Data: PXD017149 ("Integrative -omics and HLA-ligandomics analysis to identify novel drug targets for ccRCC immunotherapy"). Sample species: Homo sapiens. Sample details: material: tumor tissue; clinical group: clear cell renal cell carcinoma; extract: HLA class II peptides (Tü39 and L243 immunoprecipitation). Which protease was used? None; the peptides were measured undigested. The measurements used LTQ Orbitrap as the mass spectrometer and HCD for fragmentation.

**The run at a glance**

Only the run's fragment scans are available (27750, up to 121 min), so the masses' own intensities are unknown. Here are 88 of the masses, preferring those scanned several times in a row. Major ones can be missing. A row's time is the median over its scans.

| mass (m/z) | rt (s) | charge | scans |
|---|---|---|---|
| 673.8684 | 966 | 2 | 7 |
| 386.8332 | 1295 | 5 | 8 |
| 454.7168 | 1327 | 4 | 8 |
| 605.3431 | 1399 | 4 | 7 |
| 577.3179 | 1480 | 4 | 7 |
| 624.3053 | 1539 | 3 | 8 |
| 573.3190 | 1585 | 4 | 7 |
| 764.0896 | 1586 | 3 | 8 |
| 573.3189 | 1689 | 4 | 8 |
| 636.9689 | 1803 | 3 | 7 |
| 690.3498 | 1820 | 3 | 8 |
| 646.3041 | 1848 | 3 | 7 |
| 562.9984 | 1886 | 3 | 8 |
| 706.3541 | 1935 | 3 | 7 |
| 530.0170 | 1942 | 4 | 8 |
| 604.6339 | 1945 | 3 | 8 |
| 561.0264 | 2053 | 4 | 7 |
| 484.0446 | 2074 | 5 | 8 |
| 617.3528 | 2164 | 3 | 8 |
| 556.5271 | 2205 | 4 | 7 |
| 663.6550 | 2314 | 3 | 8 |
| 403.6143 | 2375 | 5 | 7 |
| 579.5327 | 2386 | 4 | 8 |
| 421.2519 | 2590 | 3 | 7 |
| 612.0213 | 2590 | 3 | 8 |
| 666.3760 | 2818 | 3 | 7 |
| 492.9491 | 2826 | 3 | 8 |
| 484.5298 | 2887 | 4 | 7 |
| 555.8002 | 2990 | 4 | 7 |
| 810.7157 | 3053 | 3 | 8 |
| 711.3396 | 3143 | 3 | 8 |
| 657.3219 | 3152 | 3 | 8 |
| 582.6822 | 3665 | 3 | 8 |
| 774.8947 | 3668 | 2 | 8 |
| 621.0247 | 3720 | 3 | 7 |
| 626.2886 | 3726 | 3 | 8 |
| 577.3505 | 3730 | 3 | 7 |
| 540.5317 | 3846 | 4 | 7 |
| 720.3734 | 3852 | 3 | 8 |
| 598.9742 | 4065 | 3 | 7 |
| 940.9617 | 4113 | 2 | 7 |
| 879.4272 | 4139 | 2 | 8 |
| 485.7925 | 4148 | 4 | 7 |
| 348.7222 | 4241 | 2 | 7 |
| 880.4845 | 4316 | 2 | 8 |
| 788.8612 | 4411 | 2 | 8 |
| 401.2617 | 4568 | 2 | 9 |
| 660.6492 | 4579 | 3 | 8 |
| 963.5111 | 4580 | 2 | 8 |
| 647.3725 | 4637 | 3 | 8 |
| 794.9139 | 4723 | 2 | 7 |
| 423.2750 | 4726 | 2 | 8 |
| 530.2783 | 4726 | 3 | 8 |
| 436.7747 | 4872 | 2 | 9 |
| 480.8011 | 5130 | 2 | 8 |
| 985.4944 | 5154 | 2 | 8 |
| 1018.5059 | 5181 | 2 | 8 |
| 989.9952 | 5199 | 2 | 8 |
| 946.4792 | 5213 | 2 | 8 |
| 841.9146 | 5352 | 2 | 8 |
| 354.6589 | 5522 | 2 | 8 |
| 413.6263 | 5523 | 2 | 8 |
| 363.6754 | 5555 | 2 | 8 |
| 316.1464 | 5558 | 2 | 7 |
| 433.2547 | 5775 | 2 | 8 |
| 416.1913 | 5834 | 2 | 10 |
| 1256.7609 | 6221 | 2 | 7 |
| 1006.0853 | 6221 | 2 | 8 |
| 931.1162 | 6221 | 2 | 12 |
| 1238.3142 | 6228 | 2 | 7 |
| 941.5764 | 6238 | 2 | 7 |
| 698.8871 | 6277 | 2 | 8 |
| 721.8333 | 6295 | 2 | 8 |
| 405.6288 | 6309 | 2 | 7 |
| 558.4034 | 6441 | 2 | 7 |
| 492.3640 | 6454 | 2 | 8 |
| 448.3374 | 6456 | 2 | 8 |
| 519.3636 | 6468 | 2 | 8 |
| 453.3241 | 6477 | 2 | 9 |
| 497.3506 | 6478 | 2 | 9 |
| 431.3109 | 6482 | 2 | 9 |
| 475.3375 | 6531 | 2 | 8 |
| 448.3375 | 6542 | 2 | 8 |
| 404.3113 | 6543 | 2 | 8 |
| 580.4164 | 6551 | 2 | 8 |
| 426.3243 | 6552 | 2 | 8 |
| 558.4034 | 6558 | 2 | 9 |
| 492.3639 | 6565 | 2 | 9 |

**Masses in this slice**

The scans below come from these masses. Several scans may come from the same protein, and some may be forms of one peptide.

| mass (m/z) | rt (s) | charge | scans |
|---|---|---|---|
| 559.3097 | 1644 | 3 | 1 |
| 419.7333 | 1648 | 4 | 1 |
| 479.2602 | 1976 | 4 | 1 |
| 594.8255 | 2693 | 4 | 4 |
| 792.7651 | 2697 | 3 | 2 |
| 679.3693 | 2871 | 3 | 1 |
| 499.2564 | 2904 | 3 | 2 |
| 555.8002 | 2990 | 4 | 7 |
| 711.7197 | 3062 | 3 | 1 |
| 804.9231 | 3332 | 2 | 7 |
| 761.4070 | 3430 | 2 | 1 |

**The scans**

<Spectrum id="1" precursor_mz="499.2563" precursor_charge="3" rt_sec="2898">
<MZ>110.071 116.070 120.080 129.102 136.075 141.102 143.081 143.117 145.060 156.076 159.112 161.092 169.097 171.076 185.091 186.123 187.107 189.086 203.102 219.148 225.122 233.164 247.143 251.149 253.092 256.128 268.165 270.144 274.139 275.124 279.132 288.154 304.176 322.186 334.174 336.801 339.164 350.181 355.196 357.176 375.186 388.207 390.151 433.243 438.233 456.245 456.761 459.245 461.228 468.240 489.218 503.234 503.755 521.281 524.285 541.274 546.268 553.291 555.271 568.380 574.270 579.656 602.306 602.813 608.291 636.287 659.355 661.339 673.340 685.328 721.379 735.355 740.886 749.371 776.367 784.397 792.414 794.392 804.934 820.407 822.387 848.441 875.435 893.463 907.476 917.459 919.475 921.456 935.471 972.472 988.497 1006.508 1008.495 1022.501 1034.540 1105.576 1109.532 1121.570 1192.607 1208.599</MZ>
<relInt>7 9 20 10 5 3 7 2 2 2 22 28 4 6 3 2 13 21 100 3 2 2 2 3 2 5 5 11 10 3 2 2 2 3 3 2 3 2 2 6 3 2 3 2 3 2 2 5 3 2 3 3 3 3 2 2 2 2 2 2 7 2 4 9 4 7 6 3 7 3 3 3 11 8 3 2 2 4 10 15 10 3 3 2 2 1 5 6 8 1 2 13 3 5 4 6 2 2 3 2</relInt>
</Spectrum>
Proposed peptides:
* TSVSVFVDHHLAPS [99%]
Protein: Complement C4-A (C4A, P0C0L4) (or a close relative)
Labelled peaks: 110.071 [H immonium] | 120.080 [F immonium] | 141.102 [int(AP-CO)] | 159.112 [int(SV-CO)] | 161.092 [a(2)] | 169.097 [int(AP)] | 171.076 [b(2)-H2O] | 185.091 [y(2)-H2O] | 187.107 [int(SV)] | 189.086 [b(2)] | 203.102 [y(2)] | 219.148 [int(VF-CO)] | 247.143 [int(VF)] | 251.149 [int(HL)] | 253.092 [int(DH)] | 256.128 [y(3)-H2O] | 270.144 [b(3)-H2O] | 274.139 [y(3)] | 275.124 [int(HH)] | 288.154 [b(3)] | 322.186 [int(HLA)] | 334.174 [int(SVF)] | 357.176 [b(4)-H2O] | 375.186 [b(4)] | 388.207 [int(HHL)] | 390.151 [int(DHH)] | 433.243 [int(VSVF)] | 456.245 [b(5)-H2O] | 459.245 [int(HHLA)] | 489.218 [int(VDHH)] | 503.234 [int(DHHL)] | 524.285 [y(5)] | 546.268 [b(10)-H2O 2+] | 555.271 [b(10) 2+] | 602.813 [b(11)-H2O 2+] | 661.339 [y(6)] | 776.367 [y(7)] | 875.435 [y(8)] | 972.472 [b(9)] | 1022.501 [y(9)] | 1109.532 [b(10)] | 1121.570 [y(10)] | 1208.599 [y(11)]

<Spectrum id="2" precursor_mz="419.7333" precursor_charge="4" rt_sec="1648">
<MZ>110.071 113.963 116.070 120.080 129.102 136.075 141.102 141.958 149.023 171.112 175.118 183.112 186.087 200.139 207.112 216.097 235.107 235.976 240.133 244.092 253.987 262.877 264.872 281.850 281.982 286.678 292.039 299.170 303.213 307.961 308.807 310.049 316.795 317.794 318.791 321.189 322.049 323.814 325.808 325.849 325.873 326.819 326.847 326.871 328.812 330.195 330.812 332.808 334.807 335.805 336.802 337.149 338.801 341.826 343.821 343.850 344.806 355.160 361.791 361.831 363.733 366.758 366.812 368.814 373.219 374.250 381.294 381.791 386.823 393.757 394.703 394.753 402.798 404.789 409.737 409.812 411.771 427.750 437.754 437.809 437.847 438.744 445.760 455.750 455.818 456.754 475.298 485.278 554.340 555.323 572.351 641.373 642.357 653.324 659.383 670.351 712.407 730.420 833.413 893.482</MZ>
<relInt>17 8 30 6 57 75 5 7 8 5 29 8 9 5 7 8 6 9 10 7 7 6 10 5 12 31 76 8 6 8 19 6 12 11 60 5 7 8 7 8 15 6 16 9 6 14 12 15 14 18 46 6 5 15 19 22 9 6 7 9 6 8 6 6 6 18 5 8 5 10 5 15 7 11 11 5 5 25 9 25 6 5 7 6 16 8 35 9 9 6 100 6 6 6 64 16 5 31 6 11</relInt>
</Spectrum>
Proposed peptides:
* INEKLGQYASPTAKR [99%]
Protein: Complement C4-A (C4A, P0C0L4) (or a close relative)
Labelled peaks: 136.075 [Y immonium] | 175.118 [y(1)] | 200.139 [a(2)] | 286.678 [y(5) 2+] | 299.170 [int(LGQ)] | 303.213 [y(2)] | 321.189 [y(6)-H2O 2+] | 330.195 [y(6) 2+] | 374.250 [y(3)] | 475.298 [y(4)] | 554.340 [y(5)-H2O] | 555.323 [y(5)-NH3] | 572.351 [y(5)] | 641.373 [y(6)-H2O] | 642.357 [y(6)-NH3] | 659.383 [y(6)] | 712.407 [y(7)-H2O] | 730.420 [y(7)] | 893.482 [y(8)]

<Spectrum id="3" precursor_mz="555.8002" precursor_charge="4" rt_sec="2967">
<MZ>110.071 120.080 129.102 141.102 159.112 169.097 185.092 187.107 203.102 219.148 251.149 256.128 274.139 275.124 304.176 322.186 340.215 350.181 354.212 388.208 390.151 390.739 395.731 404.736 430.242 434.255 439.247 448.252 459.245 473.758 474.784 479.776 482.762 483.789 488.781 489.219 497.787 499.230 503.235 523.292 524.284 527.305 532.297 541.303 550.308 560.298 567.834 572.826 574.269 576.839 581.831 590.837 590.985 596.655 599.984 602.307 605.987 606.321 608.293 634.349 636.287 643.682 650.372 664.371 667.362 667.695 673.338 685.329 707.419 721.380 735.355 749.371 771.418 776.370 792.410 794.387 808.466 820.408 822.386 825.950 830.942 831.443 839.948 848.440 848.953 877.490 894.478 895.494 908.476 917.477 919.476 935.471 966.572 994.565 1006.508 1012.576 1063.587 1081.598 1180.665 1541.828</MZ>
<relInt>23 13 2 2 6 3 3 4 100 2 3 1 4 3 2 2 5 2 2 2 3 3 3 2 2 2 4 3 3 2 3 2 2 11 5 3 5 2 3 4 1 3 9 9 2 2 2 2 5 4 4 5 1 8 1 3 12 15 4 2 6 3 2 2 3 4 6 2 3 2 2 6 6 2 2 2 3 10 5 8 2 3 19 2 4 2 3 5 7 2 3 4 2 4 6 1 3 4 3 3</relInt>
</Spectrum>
Relative to scan 1, this peptide measures about 724.42 Da heavier. Recurring here: that scan's y(2), y(3), y(5) and y(7). Moved by the same mass, divided by the ion's charge: that scan's b(3) to 1012.576 (b(9) here), b(10) 2+ to 917.477 (b(16) 2+ here).
Proposed peptides:
* EPKRTLTSVSVFVDHHLAPS [90%]
Protein: Complement C4-A (C4A, P0C0L4) (or a close relative)
Labelled peaks: 110.071 [H immonium] | 120.080 [F immonium] | 159.112 [int(SV-CO)] | 169.097 [b(3)-H2O 2+] | 185.092 [y(2)-H2O] | 187.107 [int(SV)] | 203.102 [y(2)] | 251.149 [int(HL)] | 256.128 [y(3)-H2O] | 274.139 [y(3)] | 275.124 [int(HH)] | 322.186 [int(HLA)] | 354.212 [b(6)-H2O 2+] | 388.208 [int(HHL)] | 390.151 [int(DHH)] | 404.736 [b(7)-H2O 2+] | 448.252 [b(8)-H2O 2+] | 459.245 [int(HHLA)] | 489.219 [int(VDHH)] | 497.787 [b(9)-H2O 2+] | 499.230 [int(FVDH)] | 503.235 [int(DHHL)] | 524.284 [y(5)] | 541.303 [b(10)-H2O 2+] | 550.308 [b(10) 2+] | 590.837 [b(11)-H2O 2+] | 664.371 [b(12)-H2O 2+] | 707.419 [b(6)-H2O] | 771.418 [b(14)-H2O 2+] | 776.370 [y(7)] | 808.466 [b(7)-H2O] | 839.948 [b(15)-H2O 2+] | 848.953 [b(15) 2+] | 895.494 [b(8)-H2O] | 908.476 [b(16)-H2O 2+] | 917.477 [b(16) 2+] | 994.565 [b(9)-H2O] | 1012.576 [b(9)] | 1081.598 [b(10)-H2O] | 1180.665 [b(11)-H2O] | 1541.828 [b(14)-H2O]

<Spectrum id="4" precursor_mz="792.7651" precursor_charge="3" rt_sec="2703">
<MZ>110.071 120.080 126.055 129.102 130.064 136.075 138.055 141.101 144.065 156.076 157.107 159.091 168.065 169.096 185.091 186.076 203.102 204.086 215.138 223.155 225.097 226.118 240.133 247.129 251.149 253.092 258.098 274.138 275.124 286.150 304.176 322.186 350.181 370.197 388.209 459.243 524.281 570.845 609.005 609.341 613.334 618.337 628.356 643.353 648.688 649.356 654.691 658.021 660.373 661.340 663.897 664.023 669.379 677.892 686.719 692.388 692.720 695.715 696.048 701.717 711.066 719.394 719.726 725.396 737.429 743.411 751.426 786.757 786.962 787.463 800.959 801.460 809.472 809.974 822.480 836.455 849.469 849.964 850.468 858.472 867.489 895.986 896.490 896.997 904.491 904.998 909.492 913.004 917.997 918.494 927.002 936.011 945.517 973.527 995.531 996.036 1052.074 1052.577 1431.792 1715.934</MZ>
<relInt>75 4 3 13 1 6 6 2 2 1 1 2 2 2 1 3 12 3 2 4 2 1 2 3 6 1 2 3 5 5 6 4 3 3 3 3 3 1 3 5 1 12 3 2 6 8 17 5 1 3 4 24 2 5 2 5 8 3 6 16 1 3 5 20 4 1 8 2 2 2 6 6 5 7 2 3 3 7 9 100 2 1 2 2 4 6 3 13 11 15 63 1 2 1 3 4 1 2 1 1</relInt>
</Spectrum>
Relative to scan 3, the neutral mass is about 156.10 Da heavier. The peaks in common include that scan's y(2), y(3) and y(5). Shifted by that mass, divided by the ion's charge: scan 3's b(10) 2+ to 628.356 (b(11) 2+ here), b(15) 2+ to 927.002 (b(16) 2+ here), b(16) 2+ to 995.531 (b(17) 2+ here).
Proposed peptides:
* REPKRTLTSVSVFVDHHLAPS [99%]
Protein: Complement C4-A (C4A, P0C0L4) (or a close relative)
Labelled peaks: 110.071 [H immonium] | 120.080 [F immonium] | 141.101 [int(AP-CO)] | 169.096 [int(AP)] | 185.091 [y(2)-H2O] | 203.102 [y(2)] | 215.138 [int(TL)] | 223.155 [int(HL-CO)] | 225.097 [int(DH-CO)] | 247.129 [int(HH-CO)] | 251.149 [int(HL)] | 253.092 [int(DH)] | 274.138 [y(3)] | 275.124 [int(HH)] | 286.150 [b(2)] | 322.186 [int(HLA)] | 388.209 [int(HHL)] | 459.243 [int(HHLA)] | 524.281 [y(5)] | 628.356 [b(11) 2+] | 661.340 [y(6)] | 669.379 [b(12)-NH3 2+] | 677.892 [b(12) 2+] | 751.426 [b(13) 2+] | 786.757 [precursor-H2O 3+] | 800.959 [b(14) 2+] | 801.460 [b(14) 2+ isotope] | 849.469 [b(15)-H2O 2+] | 849.964 [b(15)-NH3 2+] | 850.468 [b(15)-NH3 2+ isotope] | 858.472 [b(15) 2+] | 917.997 [b(16)-H2O 2+] | 918.494 [b(16)-NH3 2+] | 927.002 [b(16) 2+] | 995.531 [b(17) 2+] | 996.036 [b(17) 2+ isotope] | 1052.074 [b(18) 2+] | 1052.577 [b(9)-NH3] | 1715.934 [b(15)]

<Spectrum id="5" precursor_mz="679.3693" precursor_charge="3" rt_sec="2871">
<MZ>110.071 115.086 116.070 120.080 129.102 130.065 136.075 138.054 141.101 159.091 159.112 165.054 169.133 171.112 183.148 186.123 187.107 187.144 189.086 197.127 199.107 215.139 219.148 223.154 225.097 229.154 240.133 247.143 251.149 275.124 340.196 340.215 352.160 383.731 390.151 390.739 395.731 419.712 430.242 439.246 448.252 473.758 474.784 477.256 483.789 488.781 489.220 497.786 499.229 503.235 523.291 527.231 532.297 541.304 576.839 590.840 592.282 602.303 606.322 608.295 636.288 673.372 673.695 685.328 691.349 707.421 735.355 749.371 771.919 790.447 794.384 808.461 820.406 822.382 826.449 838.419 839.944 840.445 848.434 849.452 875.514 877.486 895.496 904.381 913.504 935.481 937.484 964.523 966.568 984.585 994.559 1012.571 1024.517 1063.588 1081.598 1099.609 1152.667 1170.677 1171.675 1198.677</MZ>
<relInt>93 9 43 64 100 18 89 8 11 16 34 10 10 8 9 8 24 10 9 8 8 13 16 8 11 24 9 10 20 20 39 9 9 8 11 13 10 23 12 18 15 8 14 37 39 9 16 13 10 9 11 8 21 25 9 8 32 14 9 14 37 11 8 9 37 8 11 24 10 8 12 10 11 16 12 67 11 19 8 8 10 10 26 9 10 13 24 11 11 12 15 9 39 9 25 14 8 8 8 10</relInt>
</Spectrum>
Against scan 3, the neutral mass is about 184.09 Da lighter. Recurring here: scan 3's b(9). Moved by the same mass: that scan's y(5) to 340.196 (y(3) here), y(7) to 592.282 (y(5) here).
Proposed peptides:
* EPKRTLTSVSVFVDHHLA [90%]
Protein: Complement C4-A (C4A, P0C0L4) (or a close relative)
Labelled peaks: 110.071 [H immonium] | 120.080 [F immonium] | 159.112 [int(SV-CO)] | 187.107 [int(SV)] | 187.144 [int(TL-CO)] | 189.086 [int(TS)] | 197.127 [int(TL-H2O)] | 199.107 [a(2)] | 215.139 [int(TL)] | 223.154 [int(HL-CO)] | 247.143 [b(4)-H2O 2+] | 251.149 [int(HL)] | 275.124 [int(HH)] | 340.196 [y(3)] | 352.160 [int(VDH)] | 390.151 [int(DHH)] | 419.712 [y(7) 2+] | 448.252 [b(8)-H2O 2+] | 477.256 [y(4)] | 489.220 [int(VDHH)] | 497.786 [b(9)-H2O 2+] | 499.229 [int(FVDH)] | 503.235 [int(DHHL)] | 541.304 [b(10)-H2O 2+] | 590.840 [b(11)-H2O 2+] | 592.282 [y(5)] | 673.372 [b(12) 2+] | 673.695 [precursor-NH3 3+] | 691.349 [y(6)] | 707.421 [b(6)-H2O] | 808.461 [b(7)-H2O] | 820.406 [y(7)-H2O] | 838.419 [y(7)] | 839.944 [b(15)-H2O 2+] | 840.445 [b(15)-NH3 2+] | 895.496 [b(8)-H2O] | 913.504 [b(8)] | 937.484 [y(8)] | 984.585 [a(9)] | 994.559 [b(9)-H2O] | 1012.571 [b(9)] | 1024.517 [y(9)] | 1081.598 [b(10)-H2O] | 1099.609 [b(10)] | 1170.677 [a(11)] | 1171.675 [a(11) isotope] | 1198.677 [b(11)]

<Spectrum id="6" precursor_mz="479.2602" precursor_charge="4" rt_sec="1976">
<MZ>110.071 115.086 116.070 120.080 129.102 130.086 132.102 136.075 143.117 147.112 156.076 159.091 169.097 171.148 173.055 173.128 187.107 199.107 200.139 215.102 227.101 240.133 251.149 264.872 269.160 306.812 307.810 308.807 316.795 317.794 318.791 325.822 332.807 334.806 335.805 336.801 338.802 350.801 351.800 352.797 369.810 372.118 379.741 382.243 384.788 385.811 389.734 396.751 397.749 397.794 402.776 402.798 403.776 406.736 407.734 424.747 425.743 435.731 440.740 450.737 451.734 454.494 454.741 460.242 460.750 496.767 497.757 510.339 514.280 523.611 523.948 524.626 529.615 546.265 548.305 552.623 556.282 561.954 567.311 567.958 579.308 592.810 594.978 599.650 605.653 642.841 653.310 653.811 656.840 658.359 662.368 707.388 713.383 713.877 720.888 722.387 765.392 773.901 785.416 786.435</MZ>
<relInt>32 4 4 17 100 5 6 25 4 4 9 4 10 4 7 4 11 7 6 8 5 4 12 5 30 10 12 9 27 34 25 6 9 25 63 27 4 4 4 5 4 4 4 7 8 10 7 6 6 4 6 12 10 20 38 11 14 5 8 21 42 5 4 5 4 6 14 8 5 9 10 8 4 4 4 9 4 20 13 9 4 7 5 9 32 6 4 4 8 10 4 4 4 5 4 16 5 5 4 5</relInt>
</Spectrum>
Proposed peptides:
* VDGAKQYRNGESVKLHL [99%]
Protein: Complement C4-A (C4A, P0C0L4) (or a close relative)
Labelled peaks: 110.071 [H immonium] | 132.102 [y(1)] | 136.075 [Y immonium] | 187.107 [a(2)] | 215.102 [b(2)] | 251.149 [y(2)-H2O] | 269.160 [y(2)] | 382.243 [y(3)] | 450.737 [b(8)-H2O 2+] | 454.494 [y(16) 4+] | 454.741 [y(16) 4+ isotope] | 510.339 [y(4)] | 524.626 [y(13) 3+] | 548.305 [y(14) 3+] | 567.311 [y(15) 3+] | 594.978 [b(16) 3+] | 605.653 [y(16) 3+] | 653.310 [b(12) 2+] | 653.811 [b(12) 2+ isotope] | 658.359 [y(11) 2+] | 713.383 [y(12)-H2O 2+] | 713.877 [y(12)-NH3 2+] | 722.387 [y(12) 2+] | 786.435 [y(13) 2+]

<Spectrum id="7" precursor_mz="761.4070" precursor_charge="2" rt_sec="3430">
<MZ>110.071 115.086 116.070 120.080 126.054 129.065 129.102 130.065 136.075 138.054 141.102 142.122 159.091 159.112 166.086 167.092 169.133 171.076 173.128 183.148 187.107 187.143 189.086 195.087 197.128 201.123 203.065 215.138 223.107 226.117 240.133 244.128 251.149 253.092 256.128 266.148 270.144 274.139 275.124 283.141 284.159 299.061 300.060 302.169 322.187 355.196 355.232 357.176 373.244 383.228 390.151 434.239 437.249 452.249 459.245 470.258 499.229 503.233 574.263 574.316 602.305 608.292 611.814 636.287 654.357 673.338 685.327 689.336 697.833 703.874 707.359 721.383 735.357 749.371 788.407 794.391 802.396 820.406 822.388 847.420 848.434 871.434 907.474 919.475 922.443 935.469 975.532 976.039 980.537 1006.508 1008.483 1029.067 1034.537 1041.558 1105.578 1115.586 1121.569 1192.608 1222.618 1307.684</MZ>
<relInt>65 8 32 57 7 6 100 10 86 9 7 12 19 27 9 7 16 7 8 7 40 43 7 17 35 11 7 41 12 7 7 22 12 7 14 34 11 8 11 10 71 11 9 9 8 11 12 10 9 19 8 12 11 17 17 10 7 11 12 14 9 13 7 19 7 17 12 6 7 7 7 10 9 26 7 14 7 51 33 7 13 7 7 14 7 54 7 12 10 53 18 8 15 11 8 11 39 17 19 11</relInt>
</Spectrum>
Proposed peptides:
* LTSVSVFVDHHLAP [99%]
Protein: Complement C4-A (C4A, P0C0L4) (or a close relative)
Labelled peaks: 110.071 [H immonium] | 116.070 [y(1)] | 120.080 [F immonium] | 187.107 [y(2)] | 187.143 [a(2)] | 197.128 [b(2)-H2O] | 215.138 [b(2)] | 256.128 [int(SVS-H2O)] | 274.139 [int(SVS)] | 284.159 [b(3)-H2O] | 302.169 [b(3)] | 322.187 [int(HLA)] | 383.228 [b(4)-H2O] | 390.151 [int(DHH)] | 437.249 [y(4)] | 459.245 [int(HHLA)] | 470.258 [b(5)-H2O] | 499.229 [int(FVDH)] | 503.233 [int(DHHL)] | 611.814 [b(11) 2+] | 689.336 [y(6)] | 703.874 [b(13) 2+] | 788.407 [y(7)] | 935.469 [y(8)] | 1034.537 [y(9)] | 1121.569 [y(10)] | 1222.618 [b(11)] | 1307.684 [y(12)]

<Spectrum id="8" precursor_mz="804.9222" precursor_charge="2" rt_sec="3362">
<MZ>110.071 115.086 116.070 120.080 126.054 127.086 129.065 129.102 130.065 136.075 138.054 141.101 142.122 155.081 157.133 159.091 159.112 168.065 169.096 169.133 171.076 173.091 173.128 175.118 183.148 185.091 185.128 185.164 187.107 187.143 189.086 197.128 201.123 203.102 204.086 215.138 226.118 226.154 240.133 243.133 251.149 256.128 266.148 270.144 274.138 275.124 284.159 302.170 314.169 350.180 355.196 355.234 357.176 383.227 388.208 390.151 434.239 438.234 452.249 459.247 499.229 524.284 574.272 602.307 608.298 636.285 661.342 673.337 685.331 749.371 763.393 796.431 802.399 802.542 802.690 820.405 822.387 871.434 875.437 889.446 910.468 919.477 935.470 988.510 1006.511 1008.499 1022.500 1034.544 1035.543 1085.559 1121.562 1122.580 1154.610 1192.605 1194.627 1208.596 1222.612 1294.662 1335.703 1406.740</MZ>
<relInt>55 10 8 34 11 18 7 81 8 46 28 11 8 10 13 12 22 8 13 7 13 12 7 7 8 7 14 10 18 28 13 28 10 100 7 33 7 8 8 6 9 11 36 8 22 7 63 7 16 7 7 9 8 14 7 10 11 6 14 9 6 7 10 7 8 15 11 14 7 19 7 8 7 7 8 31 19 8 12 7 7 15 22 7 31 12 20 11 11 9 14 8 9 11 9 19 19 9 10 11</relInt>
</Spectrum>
Relative to scan 7, the neutral mass is about 87.03 Da heavier. Recurring here: scan 7's b(2), b(3) and b(11). Moved by the same mass: scan 7's y(1) to 203.102 (y(2) here), y(2) to 274.138 (y(3) here), y(4) to 524.284 (y(5) here), y(7) to 875.437 (y(8) here), y(8) to 1022.500 (y(9) here).
Proposed peptides:
* LTSVSVFVDHHLAPS [99%]
Protein: Complement C4-A (C4A, P0C0L4) (or a close relative)
Labelled peaks: 110.071 [H immonium] | 120.080 [F immonium] | 185.091 [y(2)-H2O] | 187.143 [a(2)] | 197.128 [b(2)-H2O] | 203.102 [y(2)] | 215.138 [b(2)] | 256.128 [y(3)-H2O] | 274.138 [y(3)] | 284.159 [b(3)-H2O] | 302.170 [b(3)] | 383.227 [b(4)-H2O] | 388.208 [int(HHL)] | 390.151 [int(DHH)] | 459.247 [int(HHLA)] | 499.229 [int(FVDH)] | 524.284 [y(5)] | 661.342 [y(6)] | 875.437 [y(8)] | 1022.500 [y(9)] | 1085.559 [b(10)] | 1121.562 [y(10)] | 1194.627 [a(11)] | 1208.596 [y(11)] | 1222.612 [b(11)] | 1335.703 [b(12)] | 1406.740 [b(13)]

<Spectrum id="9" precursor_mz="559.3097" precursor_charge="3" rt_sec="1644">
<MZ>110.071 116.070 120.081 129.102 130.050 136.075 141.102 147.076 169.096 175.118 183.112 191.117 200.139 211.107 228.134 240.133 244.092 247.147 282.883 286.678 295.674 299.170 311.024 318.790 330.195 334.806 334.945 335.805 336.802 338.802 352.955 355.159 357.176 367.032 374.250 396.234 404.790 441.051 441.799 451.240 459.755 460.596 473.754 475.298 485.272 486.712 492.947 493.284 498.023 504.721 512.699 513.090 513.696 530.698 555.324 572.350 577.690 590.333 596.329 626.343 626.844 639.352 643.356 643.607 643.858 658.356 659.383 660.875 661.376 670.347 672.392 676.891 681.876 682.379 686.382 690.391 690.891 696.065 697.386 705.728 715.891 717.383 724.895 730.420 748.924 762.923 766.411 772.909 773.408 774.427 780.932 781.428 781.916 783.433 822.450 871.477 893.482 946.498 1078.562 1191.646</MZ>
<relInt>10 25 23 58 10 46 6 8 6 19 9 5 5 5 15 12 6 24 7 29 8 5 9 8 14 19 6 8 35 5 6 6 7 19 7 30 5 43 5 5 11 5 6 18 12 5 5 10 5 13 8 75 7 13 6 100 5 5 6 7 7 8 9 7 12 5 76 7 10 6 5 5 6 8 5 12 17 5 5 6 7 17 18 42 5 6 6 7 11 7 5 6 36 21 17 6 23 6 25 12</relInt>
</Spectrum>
Same neutral mass as scan 2, at another charge and at about the same time. Recurring here: that scan's y(3), y(4), y(5), y(5) 2+, y(6), y(6) 2+, y(7) and y(8).
Proposed peptides:
* INEKLGQYASPTAKR [99%]
Protein: Complement C4-A (C4A, P0C0L4) (or a close relative)
Labelled peaks: 136.075 [Y immonium] | 175.118 [y(1)] | 200.139 [a(2)] | 211.107 [b(2)-NH3] | 228.134 [b(2)] | 244.092 [int(NE)] | 286.678 [y(5) 2+] | 299.170 [int(LGQ)] | 330.195 [y(6) 2+] | 357.176 [b(3)] | 374.250 [y(3)] | 473.754 [b(8) 2+] | 475.298 [y(4)] | 485.272 [b(4)] | 555.324 [y(5)-NH3] | 572.350 [y(5)] | 596.329 [y(11) 2+] | 659.383 [y(6)] | 715.891 [y(13)-H2O 2+] | 724.895 [y(13) 2+] | 730.420 [y(7)] | 766.411 [b(7)-NH3] | 772.909 [y(14)-H2O 2+] | 773.408 [y(14)-NH3 2+] | 781.916 [y(14) 2+] | 783.433 [b(7)] | 893.482 [y(8)] | 946.498 [b(8)] | 1078.562 [y(10)] | 1191.646 [y(11)]

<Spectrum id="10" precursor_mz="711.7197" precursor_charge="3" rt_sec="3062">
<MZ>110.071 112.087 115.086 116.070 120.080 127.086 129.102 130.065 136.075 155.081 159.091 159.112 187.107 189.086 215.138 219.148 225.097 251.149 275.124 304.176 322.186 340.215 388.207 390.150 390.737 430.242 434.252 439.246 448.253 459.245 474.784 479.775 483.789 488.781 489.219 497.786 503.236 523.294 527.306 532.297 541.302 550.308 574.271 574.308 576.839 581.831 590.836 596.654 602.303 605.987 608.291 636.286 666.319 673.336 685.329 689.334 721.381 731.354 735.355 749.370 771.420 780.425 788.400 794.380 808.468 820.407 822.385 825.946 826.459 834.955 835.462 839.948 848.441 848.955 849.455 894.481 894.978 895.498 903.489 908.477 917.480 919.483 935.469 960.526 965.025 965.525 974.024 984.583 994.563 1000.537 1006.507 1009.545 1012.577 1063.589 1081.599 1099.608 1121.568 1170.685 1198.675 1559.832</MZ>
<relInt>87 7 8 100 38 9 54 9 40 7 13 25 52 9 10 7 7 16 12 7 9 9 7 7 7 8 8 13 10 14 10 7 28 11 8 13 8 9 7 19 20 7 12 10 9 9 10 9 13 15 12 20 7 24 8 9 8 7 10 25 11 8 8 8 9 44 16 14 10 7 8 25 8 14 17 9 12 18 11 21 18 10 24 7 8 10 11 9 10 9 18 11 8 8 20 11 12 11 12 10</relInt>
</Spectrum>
Compared with scan 3, this peptide measures about 87.03 Da lighter. Recurring here: that scan's b(9), b(10) 2+, b(15) 2+ and b(16) 2+. Moved by the same mass: scan 3's y(2) to 116.070 (y(1) here), y(3) to 187.107 (y(2) here), y(7) to 689.334 (y(6) here).
Proposed peptides:
* EPKRTLTSVSVFVDHHLAP [99%]
Protein: Complement C4-A (C4A, P0C0L4) (or a close relative)
Labelled peaks: 110.071 [H immonium] | 112.087 [R-NH3 immonium] | 116.070 [y(1)] | 120.080 [F immonium] | 187.107 [y(2)] | 189.086 [int(TS)] | 215.138 [int(TL)] | 251.149 [int(HL)] | 275.124 [int(HH)] | 322.186 [int(HLA)] | 388.207 [int(HHL)] | 390.150 [int(DHH)] | 448.253 [b(8)-H2O 2+] | 459.245 [int(HHLA)] | 489.219 [int(VDHH)] | 497.786 [b(9)-H2O 2+] | 503.236 [int(DHHL)] | 541.302 [b(10)-H2O 2+] | 550.308 [b(10) 2+] | 574.308 [y(5)] | 590.836 [b(11)-H2O 2+] | 689.334 [y(6)] | 771.420 [b(14)-H2O 2+] | 780.425 [b(14) 2+] | 788.400 [y(7)] | 808.468 [b(7)-H2O] | 839.948 [b(15)-H2O 2+] | 848.955 [b(15) 2+] | 849.455 [b(15) 2+ isotope] | 895.498 [b(8)-H2O] | 908.477 [b(16)-H2O 2+] | 917.480 [b(16) 2+] | 935.469 [y(8)] | 965.025 [b(17)-H2O 2+] | 965.525 [b(17)-H2O 2+ isotope] | 974.024 [b(17) 2+] | 984.583 [a(9)] | 994.563 [b(9)-H2O] | 1000.537 [b(18)-H2O 2+] | 1009.545 [b(18) 2+] | 1012.577 [b(9)] | 1081.599 [b(10)-H2O] | 1099.608 [b(10)] | 1121.568 [y(10)] | 1170.685 [a(11)] | 1198.675 [b(11)] | 1559.832 [b(14)]

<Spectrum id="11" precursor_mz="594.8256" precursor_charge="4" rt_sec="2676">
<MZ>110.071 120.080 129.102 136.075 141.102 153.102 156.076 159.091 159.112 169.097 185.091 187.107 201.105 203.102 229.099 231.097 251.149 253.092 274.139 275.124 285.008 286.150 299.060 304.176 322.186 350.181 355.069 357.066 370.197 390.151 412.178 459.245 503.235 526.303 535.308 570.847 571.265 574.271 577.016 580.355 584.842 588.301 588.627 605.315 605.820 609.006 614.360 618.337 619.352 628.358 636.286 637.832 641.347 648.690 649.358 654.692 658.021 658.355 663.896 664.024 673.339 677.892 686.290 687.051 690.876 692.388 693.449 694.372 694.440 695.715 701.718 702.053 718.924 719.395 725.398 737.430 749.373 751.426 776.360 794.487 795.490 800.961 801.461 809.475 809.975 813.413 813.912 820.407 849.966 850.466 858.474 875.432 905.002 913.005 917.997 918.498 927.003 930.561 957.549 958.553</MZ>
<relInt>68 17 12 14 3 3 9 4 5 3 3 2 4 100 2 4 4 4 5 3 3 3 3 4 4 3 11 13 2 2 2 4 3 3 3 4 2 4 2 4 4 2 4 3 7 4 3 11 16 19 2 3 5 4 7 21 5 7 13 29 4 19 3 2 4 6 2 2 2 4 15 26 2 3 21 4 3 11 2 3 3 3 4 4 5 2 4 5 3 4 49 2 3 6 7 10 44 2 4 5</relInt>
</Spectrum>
Same neutral mass as scan 4, at another charge and at about the same time. Shared peaks include scan 4's b(11) 2+, b(12) 2+, b(13) 2+, b(14) 2+, b(15) 2+, b(16) 2+, y(2) and y(3).
Proposed peptides:
* REPKRTLTSVSVFVDHHLAPS [99%]
Protein: Complement C4-A (C4A, P0C0L4) (or a close relative)
Labelled peaks: 110.071 [H immonium] | 120.080 [F immonium] | 141.102 [int(AP-CO)] | 159.112 [int(SV-CO)] | 169.097 [int(AP)] | 185.091 [y(2)-H2O] | 187.107 [int(SV)] | 203.102 [y(2)] | 251.149 [int(HL)] | 253.092 [int(DH)] | 274.139 [y(3)] | 275.124 [int(HH)] | 286.150 [b(2)] | 322.186 [int(HLA)] | 390.151 [int(DHH)] | 459.245 [int(HHLA)] | 503.235 [int(DHHL)] | 526.303 [b(9)-H2O 2+] | 535.308 [b(9) 2+] | 584.842 [b(10) 2+] | 618.337 [b(16) 3+] | 619.352 [b(11)-H2O 2+] | 628.358 [b(11) 2+] | 664.024 [b(17) 3+] | 677.892 [b(12) 2+] | 701.718 [b(18) 3+] | 702.053 [b(18) 3+ isotope] | 725.398 [b(19) 3+] | 751.426 [b(13) 2+] | 776.360 [y(7)] | 800.961 [b(14) 2+] | 801.461 [b(14) 2+ isotope] | 849.966 [b(15)-NH3 2+] | 850.466 [b(15)-NH3 2+ isotope] | 858.474 [b(15) 2+] | 875.432 [y(8)] | 917.997 [b(16)-H2O 2+] | 918.498 [b(16)-NH3 2+] | 927.003 [b(16) 2+]

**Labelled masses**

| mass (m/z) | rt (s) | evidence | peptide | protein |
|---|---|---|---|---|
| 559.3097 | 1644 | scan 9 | INEKLGQYASPTAKR | C4A (or a close relative) |
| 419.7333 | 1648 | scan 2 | INEKLGQYASPTAKR | C4A (or a close relative) |
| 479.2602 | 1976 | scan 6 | VDGAKQYRNGESVKLHL | C4A (or a close relative) |
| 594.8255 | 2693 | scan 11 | REPKRTLTSVSVFVDHHLAPS | C4A (or a close relative) |
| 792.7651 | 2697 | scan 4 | REPKRTLTSVSVFVDHHLAPS | C4A (or a close relative) |
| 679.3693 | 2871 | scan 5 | EPKRTLTSVSVFVDHHLA | C4A (or a close relative) |
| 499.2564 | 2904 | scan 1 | TSVSVFVDHHLAPS | C4A (or a close relative) |
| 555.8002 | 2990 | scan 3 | EPKRTLTSVSVFVDHHLAPS | C4A (or a close relative) |
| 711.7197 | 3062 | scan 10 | EPKRTLTSVSVFVDHHLAP | C4A (or a close relative) |
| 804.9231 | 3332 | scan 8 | LTSVSVFVDHHLAPS | C4A (or a close relative) |
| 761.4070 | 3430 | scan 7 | LTSVSVFVDHHLAP | C4A (or a close relative) |

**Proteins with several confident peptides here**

- Scans 1, 2, 3, 4, 5, 6, 7, 8, 9, 10 and 11: 9 peptides of Complement C4-A (C4A, P0C0L4). These scans cover residues 520-540, 575-591 and 687-701 of its 1744 residues. Each could also come from a close relative.